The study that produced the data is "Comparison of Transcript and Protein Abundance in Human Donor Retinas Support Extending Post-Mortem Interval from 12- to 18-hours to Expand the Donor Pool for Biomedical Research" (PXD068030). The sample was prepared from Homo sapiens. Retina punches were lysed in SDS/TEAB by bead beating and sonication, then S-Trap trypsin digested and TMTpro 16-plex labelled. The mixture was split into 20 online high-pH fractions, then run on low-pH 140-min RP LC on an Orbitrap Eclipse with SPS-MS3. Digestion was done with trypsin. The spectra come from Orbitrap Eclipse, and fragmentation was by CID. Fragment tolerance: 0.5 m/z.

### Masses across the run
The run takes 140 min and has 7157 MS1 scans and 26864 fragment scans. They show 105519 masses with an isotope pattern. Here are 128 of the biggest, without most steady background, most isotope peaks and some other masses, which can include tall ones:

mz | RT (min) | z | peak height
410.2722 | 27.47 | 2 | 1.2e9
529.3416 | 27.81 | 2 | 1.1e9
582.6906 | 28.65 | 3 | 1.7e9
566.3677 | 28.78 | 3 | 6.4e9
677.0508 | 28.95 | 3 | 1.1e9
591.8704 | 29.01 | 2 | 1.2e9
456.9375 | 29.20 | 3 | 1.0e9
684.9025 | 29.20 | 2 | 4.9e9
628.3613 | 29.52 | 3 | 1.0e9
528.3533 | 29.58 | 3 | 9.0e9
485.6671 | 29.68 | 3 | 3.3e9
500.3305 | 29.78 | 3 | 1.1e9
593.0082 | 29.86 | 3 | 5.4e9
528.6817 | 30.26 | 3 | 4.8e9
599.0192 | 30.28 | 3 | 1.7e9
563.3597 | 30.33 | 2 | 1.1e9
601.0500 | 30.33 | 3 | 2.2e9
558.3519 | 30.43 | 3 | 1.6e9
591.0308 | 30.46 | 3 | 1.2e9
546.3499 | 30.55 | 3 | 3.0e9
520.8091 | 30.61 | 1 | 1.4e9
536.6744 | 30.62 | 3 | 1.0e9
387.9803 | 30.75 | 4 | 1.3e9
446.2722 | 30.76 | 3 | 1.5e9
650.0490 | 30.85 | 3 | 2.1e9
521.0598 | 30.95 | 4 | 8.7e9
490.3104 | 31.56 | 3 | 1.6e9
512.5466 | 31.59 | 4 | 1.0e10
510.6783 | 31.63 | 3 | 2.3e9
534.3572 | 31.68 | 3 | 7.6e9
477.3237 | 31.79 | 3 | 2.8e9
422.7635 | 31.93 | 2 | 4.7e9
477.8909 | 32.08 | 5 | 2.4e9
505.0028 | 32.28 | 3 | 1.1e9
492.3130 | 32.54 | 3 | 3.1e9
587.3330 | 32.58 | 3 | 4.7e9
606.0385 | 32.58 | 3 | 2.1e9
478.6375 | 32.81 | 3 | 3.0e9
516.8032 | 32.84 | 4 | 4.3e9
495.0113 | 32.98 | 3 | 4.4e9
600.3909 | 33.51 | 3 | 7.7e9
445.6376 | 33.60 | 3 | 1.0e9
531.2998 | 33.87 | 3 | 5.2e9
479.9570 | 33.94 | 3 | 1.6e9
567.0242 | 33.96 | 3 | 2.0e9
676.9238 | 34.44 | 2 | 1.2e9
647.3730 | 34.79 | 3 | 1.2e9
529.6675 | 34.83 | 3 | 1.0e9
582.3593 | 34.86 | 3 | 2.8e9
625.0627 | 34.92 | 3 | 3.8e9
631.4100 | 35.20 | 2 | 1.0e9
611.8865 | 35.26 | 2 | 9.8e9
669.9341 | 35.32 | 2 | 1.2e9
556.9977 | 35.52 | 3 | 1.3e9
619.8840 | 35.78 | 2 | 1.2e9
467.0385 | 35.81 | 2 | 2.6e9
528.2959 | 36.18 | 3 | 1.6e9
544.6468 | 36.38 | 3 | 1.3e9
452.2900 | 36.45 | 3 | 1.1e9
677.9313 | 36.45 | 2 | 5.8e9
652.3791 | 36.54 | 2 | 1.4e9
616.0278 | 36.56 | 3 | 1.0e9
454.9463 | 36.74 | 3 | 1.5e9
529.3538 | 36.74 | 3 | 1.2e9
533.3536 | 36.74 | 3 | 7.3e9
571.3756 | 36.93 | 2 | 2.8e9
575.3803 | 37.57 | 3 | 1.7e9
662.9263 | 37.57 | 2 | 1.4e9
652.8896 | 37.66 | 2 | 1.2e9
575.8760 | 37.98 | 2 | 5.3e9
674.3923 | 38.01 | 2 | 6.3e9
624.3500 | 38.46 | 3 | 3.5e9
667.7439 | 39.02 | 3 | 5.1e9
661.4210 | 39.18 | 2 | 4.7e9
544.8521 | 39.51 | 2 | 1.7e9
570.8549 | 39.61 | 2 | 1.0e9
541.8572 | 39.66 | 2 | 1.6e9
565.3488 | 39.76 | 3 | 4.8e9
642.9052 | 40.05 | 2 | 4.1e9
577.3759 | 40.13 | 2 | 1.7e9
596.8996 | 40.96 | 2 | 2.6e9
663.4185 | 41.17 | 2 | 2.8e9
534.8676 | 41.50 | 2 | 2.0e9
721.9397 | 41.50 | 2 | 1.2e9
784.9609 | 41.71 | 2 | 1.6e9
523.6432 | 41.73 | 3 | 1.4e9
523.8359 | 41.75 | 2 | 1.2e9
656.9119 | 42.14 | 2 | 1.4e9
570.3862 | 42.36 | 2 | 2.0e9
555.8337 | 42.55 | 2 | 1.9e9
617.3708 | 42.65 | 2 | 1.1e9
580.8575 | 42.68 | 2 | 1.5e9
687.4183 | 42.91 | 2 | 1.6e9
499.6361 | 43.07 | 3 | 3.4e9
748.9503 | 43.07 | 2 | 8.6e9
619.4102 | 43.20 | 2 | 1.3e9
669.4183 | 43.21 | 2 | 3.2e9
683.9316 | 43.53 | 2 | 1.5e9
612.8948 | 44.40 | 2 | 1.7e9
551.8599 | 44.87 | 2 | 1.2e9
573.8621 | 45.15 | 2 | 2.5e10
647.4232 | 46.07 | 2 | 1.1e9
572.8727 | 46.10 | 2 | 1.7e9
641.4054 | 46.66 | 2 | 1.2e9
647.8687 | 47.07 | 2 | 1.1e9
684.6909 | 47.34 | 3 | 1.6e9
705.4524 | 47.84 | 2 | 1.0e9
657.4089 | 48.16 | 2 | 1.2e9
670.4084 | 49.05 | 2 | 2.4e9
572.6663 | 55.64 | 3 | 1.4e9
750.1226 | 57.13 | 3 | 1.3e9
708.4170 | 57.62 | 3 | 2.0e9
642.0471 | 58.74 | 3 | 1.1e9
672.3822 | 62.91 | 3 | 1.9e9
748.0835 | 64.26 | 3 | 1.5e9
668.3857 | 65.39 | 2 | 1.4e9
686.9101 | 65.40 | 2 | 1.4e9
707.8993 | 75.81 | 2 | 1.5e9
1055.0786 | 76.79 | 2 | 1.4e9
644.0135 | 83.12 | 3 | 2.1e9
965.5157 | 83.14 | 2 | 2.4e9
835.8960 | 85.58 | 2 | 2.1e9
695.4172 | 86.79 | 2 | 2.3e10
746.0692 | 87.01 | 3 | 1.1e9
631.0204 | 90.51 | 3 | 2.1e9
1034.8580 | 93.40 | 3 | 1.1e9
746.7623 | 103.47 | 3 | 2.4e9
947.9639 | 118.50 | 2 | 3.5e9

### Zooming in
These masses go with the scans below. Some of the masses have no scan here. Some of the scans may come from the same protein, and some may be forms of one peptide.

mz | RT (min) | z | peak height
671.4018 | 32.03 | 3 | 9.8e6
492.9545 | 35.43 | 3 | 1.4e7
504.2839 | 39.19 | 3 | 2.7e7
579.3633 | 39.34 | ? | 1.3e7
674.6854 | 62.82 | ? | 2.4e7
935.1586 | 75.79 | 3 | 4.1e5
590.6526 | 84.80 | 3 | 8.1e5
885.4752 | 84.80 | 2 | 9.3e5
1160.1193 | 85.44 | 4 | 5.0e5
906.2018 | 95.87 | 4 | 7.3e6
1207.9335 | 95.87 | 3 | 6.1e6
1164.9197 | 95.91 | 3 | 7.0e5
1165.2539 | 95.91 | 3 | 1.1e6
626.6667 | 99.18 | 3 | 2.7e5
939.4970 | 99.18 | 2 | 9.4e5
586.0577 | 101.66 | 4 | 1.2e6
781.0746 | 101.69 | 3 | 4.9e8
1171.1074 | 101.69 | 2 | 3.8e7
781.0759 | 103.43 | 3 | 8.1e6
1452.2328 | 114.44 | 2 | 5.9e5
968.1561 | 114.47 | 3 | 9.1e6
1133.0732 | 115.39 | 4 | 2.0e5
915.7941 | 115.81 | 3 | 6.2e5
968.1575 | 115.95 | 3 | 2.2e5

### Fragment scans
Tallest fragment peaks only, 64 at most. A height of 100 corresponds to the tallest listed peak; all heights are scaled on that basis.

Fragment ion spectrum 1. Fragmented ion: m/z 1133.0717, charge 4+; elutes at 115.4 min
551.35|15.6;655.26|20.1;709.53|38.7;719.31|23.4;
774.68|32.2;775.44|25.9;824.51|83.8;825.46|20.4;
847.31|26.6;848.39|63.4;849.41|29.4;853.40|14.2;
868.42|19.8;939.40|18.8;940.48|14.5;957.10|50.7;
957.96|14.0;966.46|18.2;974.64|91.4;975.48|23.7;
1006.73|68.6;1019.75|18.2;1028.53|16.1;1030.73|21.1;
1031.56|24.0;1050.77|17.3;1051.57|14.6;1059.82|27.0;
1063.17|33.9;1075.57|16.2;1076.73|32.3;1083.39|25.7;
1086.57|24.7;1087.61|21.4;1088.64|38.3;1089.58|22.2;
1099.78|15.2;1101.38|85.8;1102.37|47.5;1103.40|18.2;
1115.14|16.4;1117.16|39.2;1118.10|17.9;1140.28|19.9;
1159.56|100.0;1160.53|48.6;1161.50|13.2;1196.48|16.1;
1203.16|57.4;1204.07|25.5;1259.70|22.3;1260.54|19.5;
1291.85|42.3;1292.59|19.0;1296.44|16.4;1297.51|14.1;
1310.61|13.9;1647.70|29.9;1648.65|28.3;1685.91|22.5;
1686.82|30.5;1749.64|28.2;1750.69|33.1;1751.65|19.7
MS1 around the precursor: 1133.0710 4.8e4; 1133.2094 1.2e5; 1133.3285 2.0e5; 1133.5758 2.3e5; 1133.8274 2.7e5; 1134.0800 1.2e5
Peaks accounted for:
1101.38	y9
551.35	y9++
974.64	y16++
1088.64	y18++ +DI
1117.16	y19++ +G
1203.16	y21++ +TA
1259.70	y22++ +L
1685.91	y30++
719.31	b4
848.39	b5 +E
1159.56	b8 +PTI
957.10	b15++
1006.73	b16++ +V
1063.17	b17++ +L
1291.85	b22++
1083.39	y9-H2O
1028.53	b7-H2O
1140.28	b19-H2O++
849.41	b5 iso1
1102.37	y9 iso1
1160.53	b8 iso1
Peptide: [TMTpro]-VSDIEPTIPVTELDVVLTAGDIPVQYC[Carbamidomethyl]AQPTN[Deamidated]GM[Oxidation]VYFR, probability 75%
Source protein: Presequence protease, mitochondrial (PITRM1, Q5JRX3), if the peptide is right

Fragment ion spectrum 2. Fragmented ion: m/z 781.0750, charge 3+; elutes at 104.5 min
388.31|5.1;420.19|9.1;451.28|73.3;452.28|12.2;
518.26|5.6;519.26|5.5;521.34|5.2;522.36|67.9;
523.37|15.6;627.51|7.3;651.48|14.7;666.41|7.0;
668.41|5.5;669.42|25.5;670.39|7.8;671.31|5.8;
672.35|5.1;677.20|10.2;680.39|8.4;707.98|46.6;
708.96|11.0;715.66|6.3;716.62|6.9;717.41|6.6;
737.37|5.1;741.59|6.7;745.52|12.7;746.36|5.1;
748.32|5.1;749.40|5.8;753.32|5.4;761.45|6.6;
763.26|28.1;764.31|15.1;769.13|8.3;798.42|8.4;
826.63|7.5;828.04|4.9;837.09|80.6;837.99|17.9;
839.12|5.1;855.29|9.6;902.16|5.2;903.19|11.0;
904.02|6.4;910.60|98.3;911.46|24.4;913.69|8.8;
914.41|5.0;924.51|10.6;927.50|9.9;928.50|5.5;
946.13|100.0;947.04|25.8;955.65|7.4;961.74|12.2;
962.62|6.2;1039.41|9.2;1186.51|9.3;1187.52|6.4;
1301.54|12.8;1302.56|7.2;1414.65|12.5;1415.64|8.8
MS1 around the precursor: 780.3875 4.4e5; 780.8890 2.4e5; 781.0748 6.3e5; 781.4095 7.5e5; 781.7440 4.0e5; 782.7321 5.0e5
Peaks accounted for:
451.28	y1 +K[TMTpro]
522.36	y2 +A
669.42	y3 +F
798.42	y4 +E
927.50	y5 +E
924.51	b5
1039.41	b6 +D
1186.51	b7 +F
1301.54	b8 +D
1414.65	b9 +I
707.98	b9++
837.09	b11++ +EE
910.60	b12++ +F
946.13	b13++ +A
828.04	b11-H2O++
668.41	a3
651.48	b8++ or y3-H2O
452.28	y1 iso1
523.37	y2 iso1
670.39	y3 iso1
928.50	y5 iso1
1187.52	b7 iso1
1415.64	b9 iso1
Peptide: [TMTpro]-LYDDIDFDIEEFAK[TMTpro], probability 99%
Source protein: Cytosolic non-specific dipeptidase (CNDP2, Q96KP4)

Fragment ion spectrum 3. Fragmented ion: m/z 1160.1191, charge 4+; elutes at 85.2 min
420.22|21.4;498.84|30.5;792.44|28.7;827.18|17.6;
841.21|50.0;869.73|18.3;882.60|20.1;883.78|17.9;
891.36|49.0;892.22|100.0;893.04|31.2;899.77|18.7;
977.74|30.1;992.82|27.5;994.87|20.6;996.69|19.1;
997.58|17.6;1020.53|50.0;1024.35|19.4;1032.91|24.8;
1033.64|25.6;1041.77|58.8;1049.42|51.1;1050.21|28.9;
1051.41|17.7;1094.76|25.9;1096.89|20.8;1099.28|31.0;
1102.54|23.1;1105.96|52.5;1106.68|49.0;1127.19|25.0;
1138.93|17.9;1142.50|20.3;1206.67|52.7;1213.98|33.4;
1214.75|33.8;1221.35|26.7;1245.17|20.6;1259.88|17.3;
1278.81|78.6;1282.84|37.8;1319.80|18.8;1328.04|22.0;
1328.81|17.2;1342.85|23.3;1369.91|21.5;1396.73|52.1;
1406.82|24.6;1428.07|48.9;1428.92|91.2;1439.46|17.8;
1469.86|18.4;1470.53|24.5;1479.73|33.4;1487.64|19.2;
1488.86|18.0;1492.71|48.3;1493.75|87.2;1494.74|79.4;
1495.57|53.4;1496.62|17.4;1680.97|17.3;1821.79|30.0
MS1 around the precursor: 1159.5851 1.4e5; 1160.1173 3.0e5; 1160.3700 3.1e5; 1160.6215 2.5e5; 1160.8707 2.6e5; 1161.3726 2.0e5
Peaks accounted for:
996.69	y3 +LK[TMTpro]K[TMTpro]
498.84	y3++
1369.91	y6 +EED
1680.97	y9 +PTL
841.21	y9++
977.74	y12++ +GDT
1041.77	y13++ +Q
1099.28	y14++ +D
1213.98	y16++ +VM
1328.04	y18++ +NI
1428.07	y20++ +SL
1206.67	y24+++
1245.17	y25+++ +D
1282.84	y26+++ +I
1406.82	y30+++
420.22	b1 +[TMTpro]-D
792.44	b5
1020.53	b7 +ID
992.82	b13++
1049.42	b14++ +N
1105.96	b15++ +I
1221.35	b17++ +VM
1278.81	b18++ +D
1342.85	b19++ +Q
1428.92	b21++ +GD
1479.73	b22++ +T
1821.79	b28++
1396.73	b30+++ +LK[TMTpro]
1094.76	y4-NH3
Peptide: [TMTpro]-DSLGDIDSEK[TMTpro]DSLNIVMDQGDTPTLEEDLK[TMTpro]K[TMTpro], probability 99%
Source protein: Triacylglycerol hydrolase DDHD2 (DDHD2, O94830)

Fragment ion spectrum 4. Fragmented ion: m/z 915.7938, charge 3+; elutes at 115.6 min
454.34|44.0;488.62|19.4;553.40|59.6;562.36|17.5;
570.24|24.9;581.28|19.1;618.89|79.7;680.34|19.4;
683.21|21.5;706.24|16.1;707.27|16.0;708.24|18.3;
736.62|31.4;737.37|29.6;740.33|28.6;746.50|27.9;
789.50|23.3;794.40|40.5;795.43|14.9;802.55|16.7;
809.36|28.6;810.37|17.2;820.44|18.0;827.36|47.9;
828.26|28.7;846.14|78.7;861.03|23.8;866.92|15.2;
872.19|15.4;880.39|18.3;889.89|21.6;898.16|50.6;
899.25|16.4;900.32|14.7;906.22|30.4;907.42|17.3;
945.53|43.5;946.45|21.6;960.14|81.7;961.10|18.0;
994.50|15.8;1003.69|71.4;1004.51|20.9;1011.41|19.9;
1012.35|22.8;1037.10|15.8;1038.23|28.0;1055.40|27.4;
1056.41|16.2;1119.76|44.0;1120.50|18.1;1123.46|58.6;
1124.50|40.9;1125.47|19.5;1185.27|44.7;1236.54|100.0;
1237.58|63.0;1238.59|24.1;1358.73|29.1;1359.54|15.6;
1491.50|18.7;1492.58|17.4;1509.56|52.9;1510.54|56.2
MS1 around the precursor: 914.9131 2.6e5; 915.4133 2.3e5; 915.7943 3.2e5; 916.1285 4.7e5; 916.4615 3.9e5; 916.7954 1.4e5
Peaks accounted for:
740.33	y6
827.36	y7 +S
1055.40	y9 +DI
1509.56	y13
581.28	b2 +[TMTpro]-FE
680.34	b3 +V
794.40	b4 +N
994.50	b6 +IS
1123.46	b7 +E
1236.54	b8 +L
789.50	b11++ +PDE
846.14	b12++ +I
960.14	b14++ +DI
1003.69	b15++ +S
1185.27	b18++ +SYI
809.36	y7-H2O
1119.76	b17-H2O++
553.40	a2
795.43	b4 iso1
810.37	y7-H2O iso1
828.26	y7 iso1
1056.41	y9 iso1
1124.50	b7 iso1
1237.58	b8 iso1
1510.54	y13 iso1
Peptide: [TMTpro]-FEVNISELPDEIDISSYIEQT, probability 99%
Source protein: Spliceosome RNA helicase DDX39B (DDX39B, Q13838)

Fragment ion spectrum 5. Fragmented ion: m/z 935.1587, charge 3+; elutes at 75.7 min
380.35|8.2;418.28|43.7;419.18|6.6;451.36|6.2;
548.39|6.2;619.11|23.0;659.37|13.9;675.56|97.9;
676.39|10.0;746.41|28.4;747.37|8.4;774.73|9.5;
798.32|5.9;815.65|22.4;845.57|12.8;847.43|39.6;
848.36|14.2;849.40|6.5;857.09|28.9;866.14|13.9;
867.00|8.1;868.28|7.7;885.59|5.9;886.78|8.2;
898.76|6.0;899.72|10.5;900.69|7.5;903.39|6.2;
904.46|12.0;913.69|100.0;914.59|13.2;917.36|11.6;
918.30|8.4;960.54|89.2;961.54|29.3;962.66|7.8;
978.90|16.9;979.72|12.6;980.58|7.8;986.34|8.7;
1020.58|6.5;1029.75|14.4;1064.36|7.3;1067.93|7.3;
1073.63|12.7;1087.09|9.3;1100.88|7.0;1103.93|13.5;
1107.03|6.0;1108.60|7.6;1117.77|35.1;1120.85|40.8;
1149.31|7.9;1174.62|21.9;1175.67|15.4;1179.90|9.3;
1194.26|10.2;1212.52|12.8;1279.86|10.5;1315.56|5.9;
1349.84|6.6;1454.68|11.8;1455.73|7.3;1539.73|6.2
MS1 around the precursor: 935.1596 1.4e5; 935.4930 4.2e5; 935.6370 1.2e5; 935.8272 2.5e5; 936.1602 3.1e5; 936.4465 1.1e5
Peaks accounted for:
659.37	y6
746.41	y7 +S
847.43	y8 +T
960.54	y9 +L
1073.63	y10 +I
1174.62	y11 +T
1454.68	y13 +C[Trioxidation]E
418.28	b1 +[TMTpro]-I
1108.60	b7
619.11	b8++ +Q
1349.84	b9 +I
675.56	b9++
815.65	b11++ +C[Trioxidation]E
866.14	b12++ +T
978.90	b14++ +IL
1029.75	b15++ +T
1279.86	b20++
903.39	y16-H2O++
857.09	b12-H2O++
913.69	b13-H2O++
1020.58	b15-H2O++
419.18	b1 iso1
747.37	y7 iso1
961.54	y9 iso1
1175.67	y11 iso1
1455.73	y13 iso1
Peptide: [TMTpro]-IPQSHIQQIC[Trioxidation]ETILTSGENLAR, probability 85%
Source protein: Glutathione S-transferase LANCL1 (LANCL1, O43813)

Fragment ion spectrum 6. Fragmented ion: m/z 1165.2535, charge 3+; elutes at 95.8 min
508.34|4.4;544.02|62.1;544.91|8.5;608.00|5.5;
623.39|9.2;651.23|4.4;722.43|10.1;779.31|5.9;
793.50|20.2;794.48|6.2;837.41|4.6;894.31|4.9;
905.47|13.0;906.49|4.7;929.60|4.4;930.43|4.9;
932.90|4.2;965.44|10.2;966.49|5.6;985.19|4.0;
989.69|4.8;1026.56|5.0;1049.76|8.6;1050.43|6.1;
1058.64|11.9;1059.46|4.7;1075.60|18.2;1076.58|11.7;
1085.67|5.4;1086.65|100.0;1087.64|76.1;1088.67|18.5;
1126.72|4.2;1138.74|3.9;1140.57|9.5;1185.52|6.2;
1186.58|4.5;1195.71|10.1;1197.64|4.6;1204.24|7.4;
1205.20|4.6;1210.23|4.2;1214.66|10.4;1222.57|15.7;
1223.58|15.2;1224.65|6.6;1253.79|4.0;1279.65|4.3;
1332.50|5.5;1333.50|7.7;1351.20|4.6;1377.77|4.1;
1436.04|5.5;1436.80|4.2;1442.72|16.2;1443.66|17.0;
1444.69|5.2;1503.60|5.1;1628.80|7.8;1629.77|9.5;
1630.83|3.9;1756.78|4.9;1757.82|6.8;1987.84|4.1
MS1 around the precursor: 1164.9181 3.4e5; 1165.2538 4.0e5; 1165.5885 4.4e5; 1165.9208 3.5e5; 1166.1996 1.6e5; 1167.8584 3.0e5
Peaks accounted for:
508.34	y2 +GK[TMTpro]
623.39	y3 +D
722.43	y4 +V
793.50	y5 +A
989.69	y7 +PV
1086.65	y8 +P
544.02	y8++
1214.66	y9 +Q
608.00	y9++
1377.77	y10 +Y
932.90	y14++
905.47	b5
1075.60	b7 +GL
1222.57	b8 +F
1279.65	b9 +G
1442.72	b10 +Y
1628.80	b11 +W
1756.78	b12 +Q
929.60	b13++ +T
1058.64	b15++ +EE
1204.24	b17++ +YQ
1197.64	y9-NH3
1049.76	b15-H2O++
794.48	y5 iso1
906.49	b5 iso1
1076.58	b7 iso1
1087.64	y8 iso1
1223.58	b8 iso1
1443.66	b10 iso1
1629.77	b11 iso1
Peptide: [TMTpro]-EENDLGLFGYWQTEEYQPPVAVDGK[TMTpro] at M+1, probability 85%
Source protein: DNA repair protein complementing XP-C cells (XPC, Q01831)

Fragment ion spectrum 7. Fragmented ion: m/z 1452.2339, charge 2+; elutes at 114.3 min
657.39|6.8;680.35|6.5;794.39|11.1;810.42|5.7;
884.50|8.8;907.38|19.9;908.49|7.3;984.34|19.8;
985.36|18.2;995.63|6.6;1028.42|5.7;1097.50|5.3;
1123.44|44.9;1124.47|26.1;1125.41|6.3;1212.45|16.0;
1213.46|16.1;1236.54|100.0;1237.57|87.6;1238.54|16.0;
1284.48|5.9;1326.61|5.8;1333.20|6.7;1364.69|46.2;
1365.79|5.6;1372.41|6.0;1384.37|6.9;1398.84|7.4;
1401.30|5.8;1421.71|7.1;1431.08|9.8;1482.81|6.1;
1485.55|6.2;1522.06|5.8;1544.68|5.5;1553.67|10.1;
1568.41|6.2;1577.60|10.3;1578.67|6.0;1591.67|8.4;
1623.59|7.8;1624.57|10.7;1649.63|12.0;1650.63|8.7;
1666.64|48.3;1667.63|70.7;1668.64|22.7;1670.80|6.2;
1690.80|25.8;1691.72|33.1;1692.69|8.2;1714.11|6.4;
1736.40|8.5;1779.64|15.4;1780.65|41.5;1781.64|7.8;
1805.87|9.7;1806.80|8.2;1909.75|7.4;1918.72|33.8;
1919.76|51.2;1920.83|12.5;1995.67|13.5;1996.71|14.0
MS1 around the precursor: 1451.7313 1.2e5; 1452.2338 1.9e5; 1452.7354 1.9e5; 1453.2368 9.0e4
Peaks accounted for:
810.42	y6
984.34	y8 +SS
1097.50	y9 +I
1212.45	y10 +D
1666.64	y14
1779.64	y15 +L
1995.67	y17 +SE
680.35	b3 +[TMTpro]-FEV
794.39	b4 +N
907.38	b5 +I
1123.44	b7 +SE
1236.54	b8 +L
1577.60	b11 +PDE
1690.80	b12 +I
1805.87	b13 +D
1918.72	b14 +I
1649.63	y14-NH3
908.49	b5 iso1
1124.47	b7 iso1
1237.57	b8 iso1
1578.67	b11 iso1
1650.63	y14-NH3 iso1
1691.72	b12 iso1
1806.80	b13 iso1
1996.71	y17 iso1
Peptide: [TMTpro]-FEVNISELPDEIDISSYIEQ[Deamidated]TR at M+1, probability 55%
Source protein: Spliceosome RNA helicase DDX39B (DDX39B, Q13838), if the peptide is right

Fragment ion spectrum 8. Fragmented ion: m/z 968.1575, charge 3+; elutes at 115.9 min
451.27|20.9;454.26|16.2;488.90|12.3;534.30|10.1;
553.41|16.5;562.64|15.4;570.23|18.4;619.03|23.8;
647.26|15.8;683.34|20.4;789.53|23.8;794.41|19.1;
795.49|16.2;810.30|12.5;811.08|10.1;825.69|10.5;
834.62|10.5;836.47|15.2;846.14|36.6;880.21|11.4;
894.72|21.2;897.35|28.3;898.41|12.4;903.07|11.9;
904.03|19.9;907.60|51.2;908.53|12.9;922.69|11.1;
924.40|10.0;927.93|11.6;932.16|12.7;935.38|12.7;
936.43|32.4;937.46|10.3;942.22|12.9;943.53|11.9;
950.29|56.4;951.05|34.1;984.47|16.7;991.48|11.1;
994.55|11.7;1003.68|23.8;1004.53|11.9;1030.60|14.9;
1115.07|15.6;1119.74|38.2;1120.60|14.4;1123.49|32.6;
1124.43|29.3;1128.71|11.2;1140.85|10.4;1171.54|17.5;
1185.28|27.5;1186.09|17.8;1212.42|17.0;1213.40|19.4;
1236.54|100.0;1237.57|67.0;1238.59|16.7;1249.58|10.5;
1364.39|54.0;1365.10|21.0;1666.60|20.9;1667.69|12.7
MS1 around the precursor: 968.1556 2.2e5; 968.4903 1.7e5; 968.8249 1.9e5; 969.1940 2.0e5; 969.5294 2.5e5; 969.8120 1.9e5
Compared with scan 4, this peptide measures about 157.09 Da heavier. The peaks in common include scan 4's b4, b6, b7, b8, b11++, b12++, b15++ and b18++. Moved by the same mass: that scan's y6 to 897.35 (y7 here), y7 to 984.47 (y8 here), y9 to 1212.42 (y10 here), y13 to 1666.60 (y14 here).
Peaks accounted for:
534.30	y4
647.26	y5 +I
810.30	y6 +Y
897.35	y7 +S
984.47	y8 +S
1212.42	y10 +DI
1666.60	y14
794.41	b4
907.60	b5 +I
994.55	b6 +S
1123.49	b7 +E
1236.54	b8 +L
789.53	b11++ +PDE
846.14	b12++ +I
1003.68	b15++ +DIS
1128.71	b17++ +SY
1185.28	b18++ +I
1249.58	b19++ +E
1364.39	b21++ +Q[Deamidated]T
1119.74	b17-H2O++
898.41	y7 iso1
908.53	b5 iso1
1124.43	b7 iso1
1237.57	b8 iso1
1667.69	y14 iso1
Peptide: [TMTpro]-FEVNISELPDEIDISSYIEQ[Deamidated]TR, probability 55% / [TMTpro]-FEVNISELPDEIDISSYIEQTR[Deamidated], probability 40%
Same sequence; the site is what is uncertain.
Source protein: Spliceosome RNA helicase DDX39B (DDX39B, Q13838)

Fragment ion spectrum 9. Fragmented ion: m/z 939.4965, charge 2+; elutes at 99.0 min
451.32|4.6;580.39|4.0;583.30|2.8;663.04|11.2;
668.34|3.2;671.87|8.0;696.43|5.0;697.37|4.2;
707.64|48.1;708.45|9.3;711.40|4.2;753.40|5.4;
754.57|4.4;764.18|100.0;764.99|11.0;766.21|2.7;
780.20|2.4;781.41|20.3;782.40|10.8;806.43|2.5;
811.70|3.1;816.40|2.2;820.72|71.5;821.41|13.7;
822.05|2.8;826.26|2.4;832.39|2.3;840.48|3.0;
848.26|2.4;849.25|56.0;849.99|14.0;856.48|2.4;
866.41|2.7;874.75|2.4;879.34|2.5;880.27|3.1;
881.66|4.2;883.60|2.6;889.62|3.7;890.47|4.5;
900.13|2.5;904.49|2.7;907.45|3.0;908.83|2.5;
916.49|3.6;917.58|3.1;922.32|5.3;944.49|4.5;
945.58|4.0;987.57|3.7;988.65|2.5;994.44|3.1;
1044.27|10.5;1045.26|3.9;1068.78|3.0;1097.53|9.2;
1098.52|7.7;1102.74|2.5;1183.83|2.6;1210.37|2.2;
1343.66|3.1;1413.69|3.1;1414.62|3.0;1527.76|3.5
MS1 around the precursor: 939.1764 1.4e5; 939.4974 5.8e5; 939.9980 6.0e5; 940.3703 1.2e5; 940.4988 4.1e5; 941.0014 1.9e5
Peaks accounted for:
1097.53	y10
668.34	b3 +[TMTpro]-YEA
781.41	b4 +I
944.49	b5 +Y
1413.69	b10
753.40	a4
782.40	b4 iso1
1098.52	y10 iso1
1414.62	b10 iso1
Peptide: [TMTpro]-YEAIYPETAAILGY, probability 90%
Source protein: DNA repair protein complementing XP-C cells (XPC, Q01831)

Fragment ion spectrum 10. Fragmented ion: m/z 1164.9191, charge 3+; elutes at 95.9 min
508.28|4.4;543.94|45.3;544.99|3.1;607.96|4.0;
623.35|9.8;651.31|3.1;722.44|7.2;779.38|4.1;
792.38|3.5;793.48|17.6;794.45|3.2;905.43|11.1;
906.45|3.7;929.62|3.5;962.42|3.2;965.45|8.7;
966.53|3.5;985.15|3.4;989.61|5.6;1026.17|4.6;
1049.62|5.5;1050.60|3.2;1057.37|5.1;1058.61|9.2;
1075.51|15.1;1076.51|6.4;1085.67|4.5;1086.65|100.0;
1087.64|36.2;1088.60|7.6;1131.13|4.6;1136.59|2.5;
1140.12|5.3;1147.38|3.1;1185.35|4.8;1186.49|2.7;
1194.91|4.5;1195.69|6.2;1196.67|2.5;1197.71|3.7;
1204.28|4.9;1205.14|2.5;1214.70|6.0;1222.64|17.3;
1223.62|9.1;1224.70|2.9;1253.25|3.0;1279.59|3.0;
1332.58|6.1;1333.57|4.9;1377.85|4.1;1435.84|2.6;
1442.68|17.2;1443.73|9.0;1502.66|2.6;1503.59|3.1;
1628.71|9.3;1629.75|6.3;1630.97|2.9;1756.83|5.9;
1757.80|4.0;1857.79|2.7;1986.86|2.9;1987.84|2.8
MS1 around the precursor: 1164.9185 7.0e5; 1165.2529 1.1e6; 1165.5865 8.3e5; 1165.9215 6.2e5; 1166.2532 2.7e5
Peaks accounted for:
508.28	y2 +GK[TMTpro]
623.35	y3 +D
722.44	y4 +V
793.48	y5 +A
989.61	y7 +PV
1086.65	y8 +P
543.94	y8++
1214.70	y9 +Q
607.96	y9++
1377.85	y10 +Y
1026.17	y15++
792.38	b4
905.43	b5 +L
962.42	b6 +G
1075.51	b7 +L
1222.64	b8 +F
1279.59	b9 +G
1442.68	b10 +Y
1628.71	b11 +W
1756.83	b12 +Q
1857.79	b13 +T
929.62	b13++
1986.86	b14 +E
1058.61	b15++ +E
1140.12	b16++ +Y
1204.28	b17++ +Q
1435.84	b22++
1197.71	y9-NH3
985.15	b14-H2O++
1049.62	b15-H2O++
1131.13	b16-H2O++
794.45	y5 iso1
906.45	b5 iso1
1076.51	b7 iso1
1087.64	y8 iso1
1223.62	b8 iso1
1443.73	b10 iso1
1629.75	b11 iso1
1757.80	b12 iso1
1987.84	b14 iso1
Peptide: [TMTpro]-EENDLGLFGYWQTEEYQPPVAVDGK[TMTpro], probability 99%
Source protein: DNA repair protein complementing XP-C cells (XPC, Q01831)

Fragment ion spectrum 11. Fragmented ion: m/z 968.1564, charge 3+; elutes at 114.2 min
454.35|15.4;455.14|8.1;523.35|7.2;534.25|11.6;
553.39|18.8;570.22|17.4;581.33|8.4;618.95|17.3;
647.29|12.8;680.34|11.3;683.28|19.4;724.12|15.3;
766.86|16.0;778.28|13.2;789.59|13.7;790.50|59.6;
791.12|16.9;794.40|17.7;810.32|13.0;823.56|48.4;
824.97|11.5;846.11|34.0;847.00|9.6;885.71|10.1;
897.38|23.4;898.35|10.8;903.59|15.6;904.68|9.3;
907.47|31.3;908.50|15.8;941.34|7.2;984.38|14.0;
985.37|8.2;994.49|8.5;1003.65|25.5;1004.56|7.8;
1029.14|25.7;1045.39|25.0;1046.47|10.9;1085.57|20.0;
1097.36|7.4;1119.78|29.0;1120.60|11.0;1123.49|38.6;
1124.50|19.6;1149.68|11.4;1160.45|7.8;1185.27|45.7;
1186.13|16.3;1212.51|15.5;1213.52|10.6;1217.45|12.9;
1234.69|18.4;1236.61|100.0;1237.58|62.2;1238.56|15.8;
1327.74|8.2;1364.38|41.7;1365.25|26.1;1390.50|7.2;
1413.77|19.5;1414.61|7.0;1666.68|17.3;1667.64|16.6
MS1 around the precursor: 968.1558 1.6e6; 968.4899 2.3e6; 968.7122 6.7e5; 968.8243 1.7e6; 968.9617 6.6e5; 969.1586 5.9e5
Compared with scan 4, this peptide measures about 157.09 Da heavier. The peaks in common include scan 4's b4, b6, b7, b8, b11++, b12++, b15++ and b18++. Shifted by that mass: that scan's y6 to 897.38 (y7 here), y7 to 984.38 (y8 here), y9 to 1212.51 (y10 here), y13 to 1666.68 (y14 here).
Peaks accounted for:
534.25	y4
647.29	y5 +I
810.32	y6 +Y
897.38	y7 +S
984.38	y8 +S
1097.36	y9 +I
1212.51	y10 +D
1666.68	y14
581.33	b2 +[TMTpro]-FE
680.34	b3 +V
794.40	b4 +N
907.47	b5 +I
454.35	b5++
994.49	b6 +S
1123.49	b7 +E
1236.61	b8 +L
618.95	b8++
789.59	b11++ +PDE
846.11	b12++ +I
903.59	b13++ +D
1003.65	b15++ +IS
1185.27	b18++ +SYI
1364.38	b21++ +EQ[Deamidated]T
824.97	y14-H2O++
898.35	y7 iso1
908.50	b5 iso1
985.37	y8 iso1
1124.50	b7 iso1
1213.52	y10 iso1
1237.58	b8 iso1
1667.64	y14 iso1
Peptide: [TMTpro]-FEVNISELPDEIDISSYIEQ[Deamidated]TR, probability 75% / [TMTpro]-FEVNISELPDEIDISSYIEQTR[Deamidated], probability 10%
Same sequence; the site is what is uncertain.
Source protein: Spliceosome RNA helicase DDX39B (DDX39B, Q13838)

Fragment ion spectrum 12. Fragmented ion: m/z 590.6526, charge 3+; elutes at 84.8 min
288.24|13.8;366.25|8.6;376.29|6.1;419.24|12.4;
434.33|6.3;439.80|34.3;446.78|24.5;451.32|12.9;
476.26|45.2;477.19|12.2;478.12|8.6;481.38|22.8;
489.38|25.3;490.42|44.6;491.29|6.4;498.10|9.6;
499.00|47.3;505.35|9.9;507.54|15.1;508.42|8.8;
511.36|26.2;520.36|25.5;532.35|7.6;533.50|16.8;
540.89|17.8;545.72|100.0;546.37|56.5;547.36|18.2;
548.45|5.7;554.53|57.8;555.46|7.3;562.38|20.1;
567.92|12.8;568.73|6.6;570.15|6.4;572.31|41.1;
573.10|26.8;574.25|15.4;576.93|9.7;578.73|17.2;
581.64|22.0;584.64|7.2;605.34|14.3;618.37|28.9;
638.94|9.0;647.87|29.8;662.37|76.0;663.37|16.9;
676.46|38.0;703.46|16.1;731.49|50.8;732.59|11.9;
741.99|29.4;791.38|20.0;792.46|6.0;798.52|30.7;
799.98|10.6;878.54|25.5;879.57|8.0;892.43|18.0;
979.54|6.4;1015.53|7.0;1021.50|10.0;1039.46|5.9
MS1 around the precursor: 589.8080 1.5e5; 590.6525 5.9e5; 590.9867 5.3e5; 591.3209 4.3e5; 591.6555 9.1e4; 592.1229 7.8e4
Peaks accounted for:
288.24	y2 +LR
419.24	y3 +M
476.26	y4 +G
605.34	y5 +E
662.37	y6 +G
791.38	y7 +E
892.43	y8 +T
446.78	y8++
1039.46	y9 +F
520.36	y9++
576.93	y10++ +L
434.33	b1 +[TMTpro]-E
618.37	b3 +LA
731.49	b4 +L
878.54	b5 +F
439.80	b5++
979.54	b6 +T
490.42	b6++
554.53	b7++ +E
647.87	b9++ +GE
676.46	b10++ +G
741.99	b11++ +M
798.52	b12++ +L
1021.50	y9-H2O
511.36	y9-H2O++
567.92	y10-H2O++
481.38	b6-H2O++
545.72	b7-H2O++
638.94	b9-H2O++
703.46	a4
584.64	precursor-H2O+++
477.19	y4 iso1
663.37	y6 iso1
732.59	b4 iso1
792.46	y7 iso1
879.57	b5 iso1
Peptide: [TMTpro]-ELALFTEGEGMLR, probability 99%
Source protein: Peroxisomal acyl-coenzyme A oxidase 3 (ACOX3, O15254)

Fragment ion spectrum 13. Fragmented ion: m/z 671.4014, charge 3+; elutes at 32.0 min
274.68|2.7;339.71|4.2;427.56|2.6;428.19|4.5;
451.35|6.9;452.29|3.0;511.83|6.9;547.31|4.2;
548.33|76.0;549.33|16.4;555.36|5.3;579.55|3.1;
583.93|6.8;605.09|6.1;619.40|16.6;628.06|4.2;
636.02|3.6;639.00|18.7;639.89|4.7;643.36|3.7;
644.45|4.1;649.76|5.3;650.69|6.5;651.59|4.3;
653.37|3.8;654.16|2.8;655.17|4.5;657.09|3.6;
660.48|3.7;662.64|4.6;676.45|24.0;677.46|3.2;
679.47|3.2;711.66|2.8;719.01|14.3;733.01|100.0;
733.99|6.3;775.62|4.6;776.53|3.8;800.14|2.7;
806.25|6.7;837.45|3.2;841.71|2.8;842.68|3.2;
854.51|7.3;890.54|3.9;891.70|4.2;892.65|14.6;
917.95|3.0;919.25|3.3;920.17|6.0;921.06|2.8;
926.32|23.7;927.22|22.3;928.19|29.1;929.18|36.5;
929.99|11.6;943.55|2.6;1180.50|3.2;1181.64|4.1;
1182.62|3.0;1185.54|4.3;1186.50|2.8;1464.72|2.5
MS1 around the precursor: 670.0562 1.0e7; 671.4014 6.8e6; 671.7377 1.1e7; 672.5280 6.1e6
Peaks accounted for:
451.35	y1 +K[TMTpro]
548.33	y2 +P
775.62	y4 +NI
854.51	b5
511.83	b7++ +PA
555.36	b8++ +S
583.93	b9++ +G
619.40	b10++ +A
676.45	b11++ +N
1464.72	b12 +I
733.01	b12++
719.01	y12-H2O++
837.45	b5-NH3
549.33	y2 iso1
Peptide: [TMTpro]-RPAPQPASGANIPK[TMTpro], probability 99%
Source protein: Triacylglycerol hydrolase DDHD2 (DDHD2, O94830)

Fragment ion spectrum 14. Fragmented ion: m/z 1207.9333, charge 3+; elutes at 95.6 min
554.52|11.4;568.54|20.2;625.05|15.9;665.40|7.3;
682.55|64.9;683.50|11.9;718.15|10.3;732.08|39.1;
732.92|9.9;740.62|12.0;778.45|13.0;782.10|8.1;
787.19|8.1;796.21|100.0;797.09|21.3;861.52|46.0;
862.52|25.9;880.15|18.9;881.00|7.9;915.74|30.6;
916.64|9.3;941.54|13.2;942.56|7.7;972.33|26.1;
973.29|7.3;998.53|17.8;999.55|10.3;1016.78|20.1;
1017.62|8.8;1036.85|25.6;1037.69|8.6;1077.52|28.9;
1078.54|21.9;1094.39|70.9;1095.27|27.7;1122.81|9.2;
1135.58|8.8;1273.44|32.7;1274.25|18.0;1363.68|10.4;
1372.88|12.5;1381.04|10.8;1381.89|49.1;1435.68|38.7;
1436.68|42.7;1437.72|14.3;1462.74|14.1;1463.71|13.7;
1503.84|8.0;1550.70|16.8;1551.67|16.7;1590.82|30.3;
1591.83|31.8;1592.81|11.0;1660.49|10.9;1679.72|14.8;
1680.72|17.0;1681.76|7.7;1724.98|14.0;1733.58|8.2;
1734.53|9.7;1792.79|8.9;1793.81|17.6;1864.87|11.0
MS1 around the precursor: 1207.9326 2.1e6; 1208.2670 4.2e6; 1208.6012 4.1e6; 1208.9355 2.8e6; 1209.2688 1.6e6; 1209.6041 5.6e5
Peaks accounted for:
861.52	y7
1077.52	y9 +SE
1435.68	y12 +GWD
1550.70	y13 +D
1679.72	y14 +E
1792.79	y15 +L
1016.78	y18++ +PAA
665.40	b3 +[TMTpro]-TVC[Carbamidomethyl]
778.45	b4 +I
941.54	b5 +Y
998.53	b6 +G
1135.58	b7 +H
568.54	b7++
625.05	b8++ +L
1363.68	b9 +D
682.55	b9++
1462.74	b10 +V
732.08	b10++
1590.82	b11 +Q
796.21	b11++
880.15	b13++ +PA
915.74	b14++ +A
972.33	b15++ +L
1036.85	b16++ +E
1094.39	b17++ +D
1122.81	b18++ +G
1273.44	b20++ +WD
1381.04	b22++ +SE
862.52	y7 iso1
942.56	b5 iso1
999.55	b6 iso1
1078.54	y9 iso1
1436.68	y12 iso1
1463.71	b10 iso1
1551.67	y13 iso1
1591.83	b11 iso1
1680.72	y14 iso1
Peptide: [TMTpro]-TVC[Carbamidomethyl]IYGHLDVQPAALEDGWDSEPFTLVER, probability 99%
Source protein: Cytosolic non-specific dipeptidase (CNDP2, Q96KP4)

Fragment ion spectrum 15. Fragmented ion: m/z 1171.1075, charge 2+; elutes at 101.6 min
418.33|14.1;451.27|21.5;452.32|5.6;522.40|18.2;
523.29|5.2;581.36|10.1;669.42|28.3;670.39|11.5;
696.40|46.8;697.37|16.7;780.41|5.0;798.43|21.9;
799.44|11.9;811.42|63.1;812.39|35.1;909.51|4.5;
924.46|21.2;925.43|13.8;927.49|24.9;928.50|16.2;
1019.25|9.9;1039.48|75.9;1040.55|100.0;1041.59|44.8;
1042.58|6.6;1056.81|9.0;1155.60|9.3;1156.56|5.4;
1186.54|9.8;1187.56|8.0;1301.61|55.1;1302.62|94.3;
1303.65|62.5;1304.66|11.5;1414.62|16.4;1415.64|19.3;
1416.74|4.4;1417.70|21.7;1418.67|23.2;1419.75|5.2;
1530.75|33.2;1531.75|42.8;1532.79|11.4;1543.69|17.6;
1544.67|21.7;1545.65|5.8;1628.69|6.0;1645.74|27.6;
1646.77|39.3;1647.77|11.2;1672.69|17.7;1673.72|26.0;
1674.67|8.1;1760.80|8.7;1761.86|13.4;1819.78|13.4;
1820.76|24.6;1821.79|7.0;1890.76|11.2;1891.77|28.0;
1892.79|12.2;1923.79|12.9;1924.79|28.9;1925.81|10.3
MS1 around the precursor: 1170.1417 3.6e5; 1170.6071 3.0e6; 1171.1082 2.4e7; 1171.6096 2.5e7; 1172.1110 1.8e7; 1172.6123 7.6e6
The same neutral mass as scan 2, at another charge, but 3 min earlier. The peaks in common include that scan's b7, b8, b9, y1, y2, y3, y4 and y5.
Peaks accounted for:
451.27	y1 +K[TMTpro]
522.40	y2 +A
669.42	y3 +F
798.43	y4 +E
927.49	y5 +E
1040.55	y6 +I
1155.60	y7 +D
1302.62	y8 +F
1417.70	y9 +D
1530.75	y10 +I
1645.74	y11 +D
1760.80	y12 +D
1923.79	y13 +Y
418.33	b1 +[TMTpro]-L
581.36	b2 +Y
696.40	b3 +D
811.42	b4 +D
924.46	b5 +I
1039.48	b6 +D
1186.54	b7 +F
1301.61	b8 +D
1414.62	b9 +I
1543.69	b10 +E
1672.69	b11 +E
1819.78	b12 +F
1890.76	b13 +A
780.41	y4-H2O
909.51	y5-H2O
1628.69	y11-NH3
452.32	y1 iso1
523.29	y2 iso1
670.39	y3 iso1
697.37	b3 iso1
799.44	y4 iso1
812.39	b4 iso1
925.43	b5 iso1
928.50	y5 iso1
1041.59	y6 iso1
1156.56	y7 iso1
1187.56	b7 iso1
1303.65	y8 iso1
1418.67	y9 iso1
Peptide: [TMTpro]-LYDDIDFDIEEFAK[TMTpro], probability 99%
Source protein: Cytosolic non-specific dipeptidase (CNDP2, Q96KP4)

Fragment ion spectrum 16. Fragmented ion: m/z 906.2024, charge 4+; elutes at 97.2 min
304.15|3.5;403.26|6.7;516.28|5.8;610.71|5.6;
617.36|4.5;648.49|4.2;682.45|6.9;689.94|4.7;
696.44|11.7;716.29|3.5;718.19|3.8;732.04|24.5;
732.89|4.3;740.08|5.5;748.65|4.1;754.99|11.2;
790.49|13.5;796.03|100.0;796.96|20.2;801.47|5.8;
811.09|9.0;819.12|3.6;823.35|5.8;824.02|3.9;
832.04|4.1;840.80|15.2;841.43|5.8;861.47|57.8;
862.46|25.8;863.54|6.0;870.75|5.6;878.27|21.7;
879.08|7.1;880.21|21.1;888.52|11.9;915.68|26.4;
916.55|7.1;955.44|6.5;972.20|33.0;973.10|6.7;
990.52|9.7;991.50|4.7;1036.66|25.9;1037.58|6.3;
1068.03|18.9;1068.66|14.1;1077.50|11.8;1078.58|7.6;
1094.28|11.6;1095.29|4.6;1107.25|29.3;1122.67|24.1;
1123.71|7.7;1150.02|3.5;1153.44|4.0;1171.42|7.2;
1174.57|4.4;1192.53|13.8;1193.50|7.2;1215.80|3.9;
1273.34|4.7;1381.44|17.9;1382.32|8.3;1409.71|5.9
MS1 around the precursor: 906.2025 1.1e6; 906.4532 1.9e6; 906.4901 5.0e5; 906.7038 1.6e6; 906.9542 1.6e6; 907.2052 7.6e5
Same neutral mass as scan 14, at another charge, but 2 min later. Shared peaks include that scan's b15++, b16++, b17++, b18++, b20++, b22++, y7 and y9.
Peaks accounted for:
304.15	y2 +ER
403.26	y3 +V
516.28	y4 +L
617.36	y5 +T
861.47	y7 +PF
990.52	y8 +E
1077.50	y9 +S
1192.53	y10 +D
689.94	y11++ +W
840.80	y14++ +EDG
682.45	b9++
732.04	b10++ +V
796.03	b11++ +Q
880.21	b13++ +PA
915.68	b14++ +A
972.20	b15++ +L
1036.66	b16++ +E
1094.28	b17++ +D
1122.67	b18++ +G
1215.80	b19++ +W
1273.34	b20++ +D
1381.44	b22++ +SE
1174.57	y10-H2O
862.46	y7 iso1
991.50	y8 iso1
1078.58	y9 iso1
1193.50	y10 iso1
Peptide: [TMTpro]-TVC[Carbamidomethyl]IYGHLDVQPAALEDGWDSEPFTLVER, probability 99%
Source protein: Cytosolic non-specific dipeptidase (CNDP2, Q96KP4)

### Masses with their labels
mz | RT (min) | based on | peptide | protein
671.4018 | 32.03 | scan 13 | [TMTpro]-RPAPQPASGANIPK[TMTpro] | DDHD2
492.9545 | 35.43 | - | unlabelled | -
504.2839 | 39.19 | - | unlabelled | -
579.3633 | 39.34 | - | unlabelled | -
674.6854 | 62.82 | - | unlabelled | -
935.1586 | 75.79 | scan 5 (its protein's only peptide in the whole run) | [TMTpro]-IPQSHIQQIC[Trioxidation]ETILTSGENLAR | LANCL1 (rests on one peptide)
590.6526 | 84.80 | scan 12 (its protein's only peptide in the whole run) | [TMTpro]-ELALFTEGEGMLR | ACOX3 (rests on one peptide)
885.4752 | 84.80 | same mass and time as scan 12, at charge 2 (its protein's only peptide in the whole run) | [TMTpro]-ELALFTEGEGMLR | ACOX3 (rests on one peptide)
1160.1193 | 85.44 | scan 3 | [TMTpro]-DSLGDIDSEK[TMTpro]DSLNIVMDQGDTPTLEEDLK[TMTpro]K[TMTpro] | DDHD2
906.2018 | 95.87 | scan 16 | [TMTpro]-TVC[Carbamidomethyl]IYGHLDVQPAALEDGWDSEPFTLVER | CNDP2
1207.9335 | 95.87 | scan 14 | [TMTpro]-TVC[Carbamidomethyl]IYGHLDVQPAALEDGWDSEPFTLVER | CNDP2
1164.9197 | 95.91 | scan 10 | [TMTpro]-EENDLGLFGYWQTEEYQPPVAVDGK[TMTpro] | XPC
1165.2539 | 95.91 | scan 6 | [TMTpro]-EENDLGLFGYWQTEEYQPPVAVDGK[TMTpro] at M+1 | XPC
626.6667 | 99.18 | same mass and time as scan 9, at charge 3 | [TMTpro]-YEAIYPETAAILGY | XPC
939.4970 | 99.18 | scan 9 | [TMTpro]-YEAIYPETAAILGY | XPC
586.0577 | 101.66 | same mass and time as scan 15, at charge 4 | [TMTpro]-LYDDIDFDIEEFAK[TMTpro] | CNDP2
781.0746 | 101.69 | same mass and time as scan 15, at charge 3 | [TMTpro]-LYDDIDFDIEEFAK[TMTpro] | CNDP2
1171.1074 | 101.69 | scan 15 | [TMTpro]-LYDDIDFDIEEFAK[TMTpro] | CNDP2
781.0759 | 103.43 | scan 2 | [TMTpro]-LYDDIDFDIEEFAK[TMTpro] | CNDP2
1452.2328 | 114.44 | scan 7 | [TMTpro]-FEVNISELPDEIDISSYIEQ[Deamidated]TR at M+1 (uncertain) | DDX39B, if the peptide is right
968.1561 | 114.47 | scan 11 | [TMTpro]-FEVNISELPDEIDISSYIEQ[Deamidated]TR (site uncertain) | DDX39B
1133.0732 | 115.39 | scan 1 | [TMTpro]-VSDIEPTIPVTELDVVLTAGDIPVQYC[Carbamidomethyl]AQPTN[Deamidated]GM[Oxidation]VYFR (uncertain) | PITRM1, if the peptide is right
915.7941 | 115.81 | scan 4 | [TMTpro]-FEVNISELPDEIDISSYIEQT | DDX39B
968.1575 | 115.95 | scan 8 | [TMTpro]-FEVNISELPDEIDISSYIEQ[Deamidated]TR (site uncertain) | DDX39B

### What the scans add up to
- Scans 2, 14, 15 and 16: 2 peptides of Cytosolic non-specific dipeptidase (CNDP2, Q96KP4). These scans cover residues 93-121 and 276-289 of its 475 residues.
- Scans 3 and 13: 2 peptides of Triacylglycerol hydrolase DDHD2 (DDHD2, O94830). These scans cover residues 366-396 and 452-465 of its 711 residues.
- Scans 4, 8 and 11: 2 peptides of Spliceosome RNA helicase DDX39B (DDX39B, Q13838). These scans cover residues 407-428 of its 428 residues. Scan 7 may belong here too.
- Scans 6, 9 and 10: 2 peptides of DNA repair protein complementing XP-C cells (XPC, Q01831). These scans cover residues 656-669 and 726-750 of its 940 residues.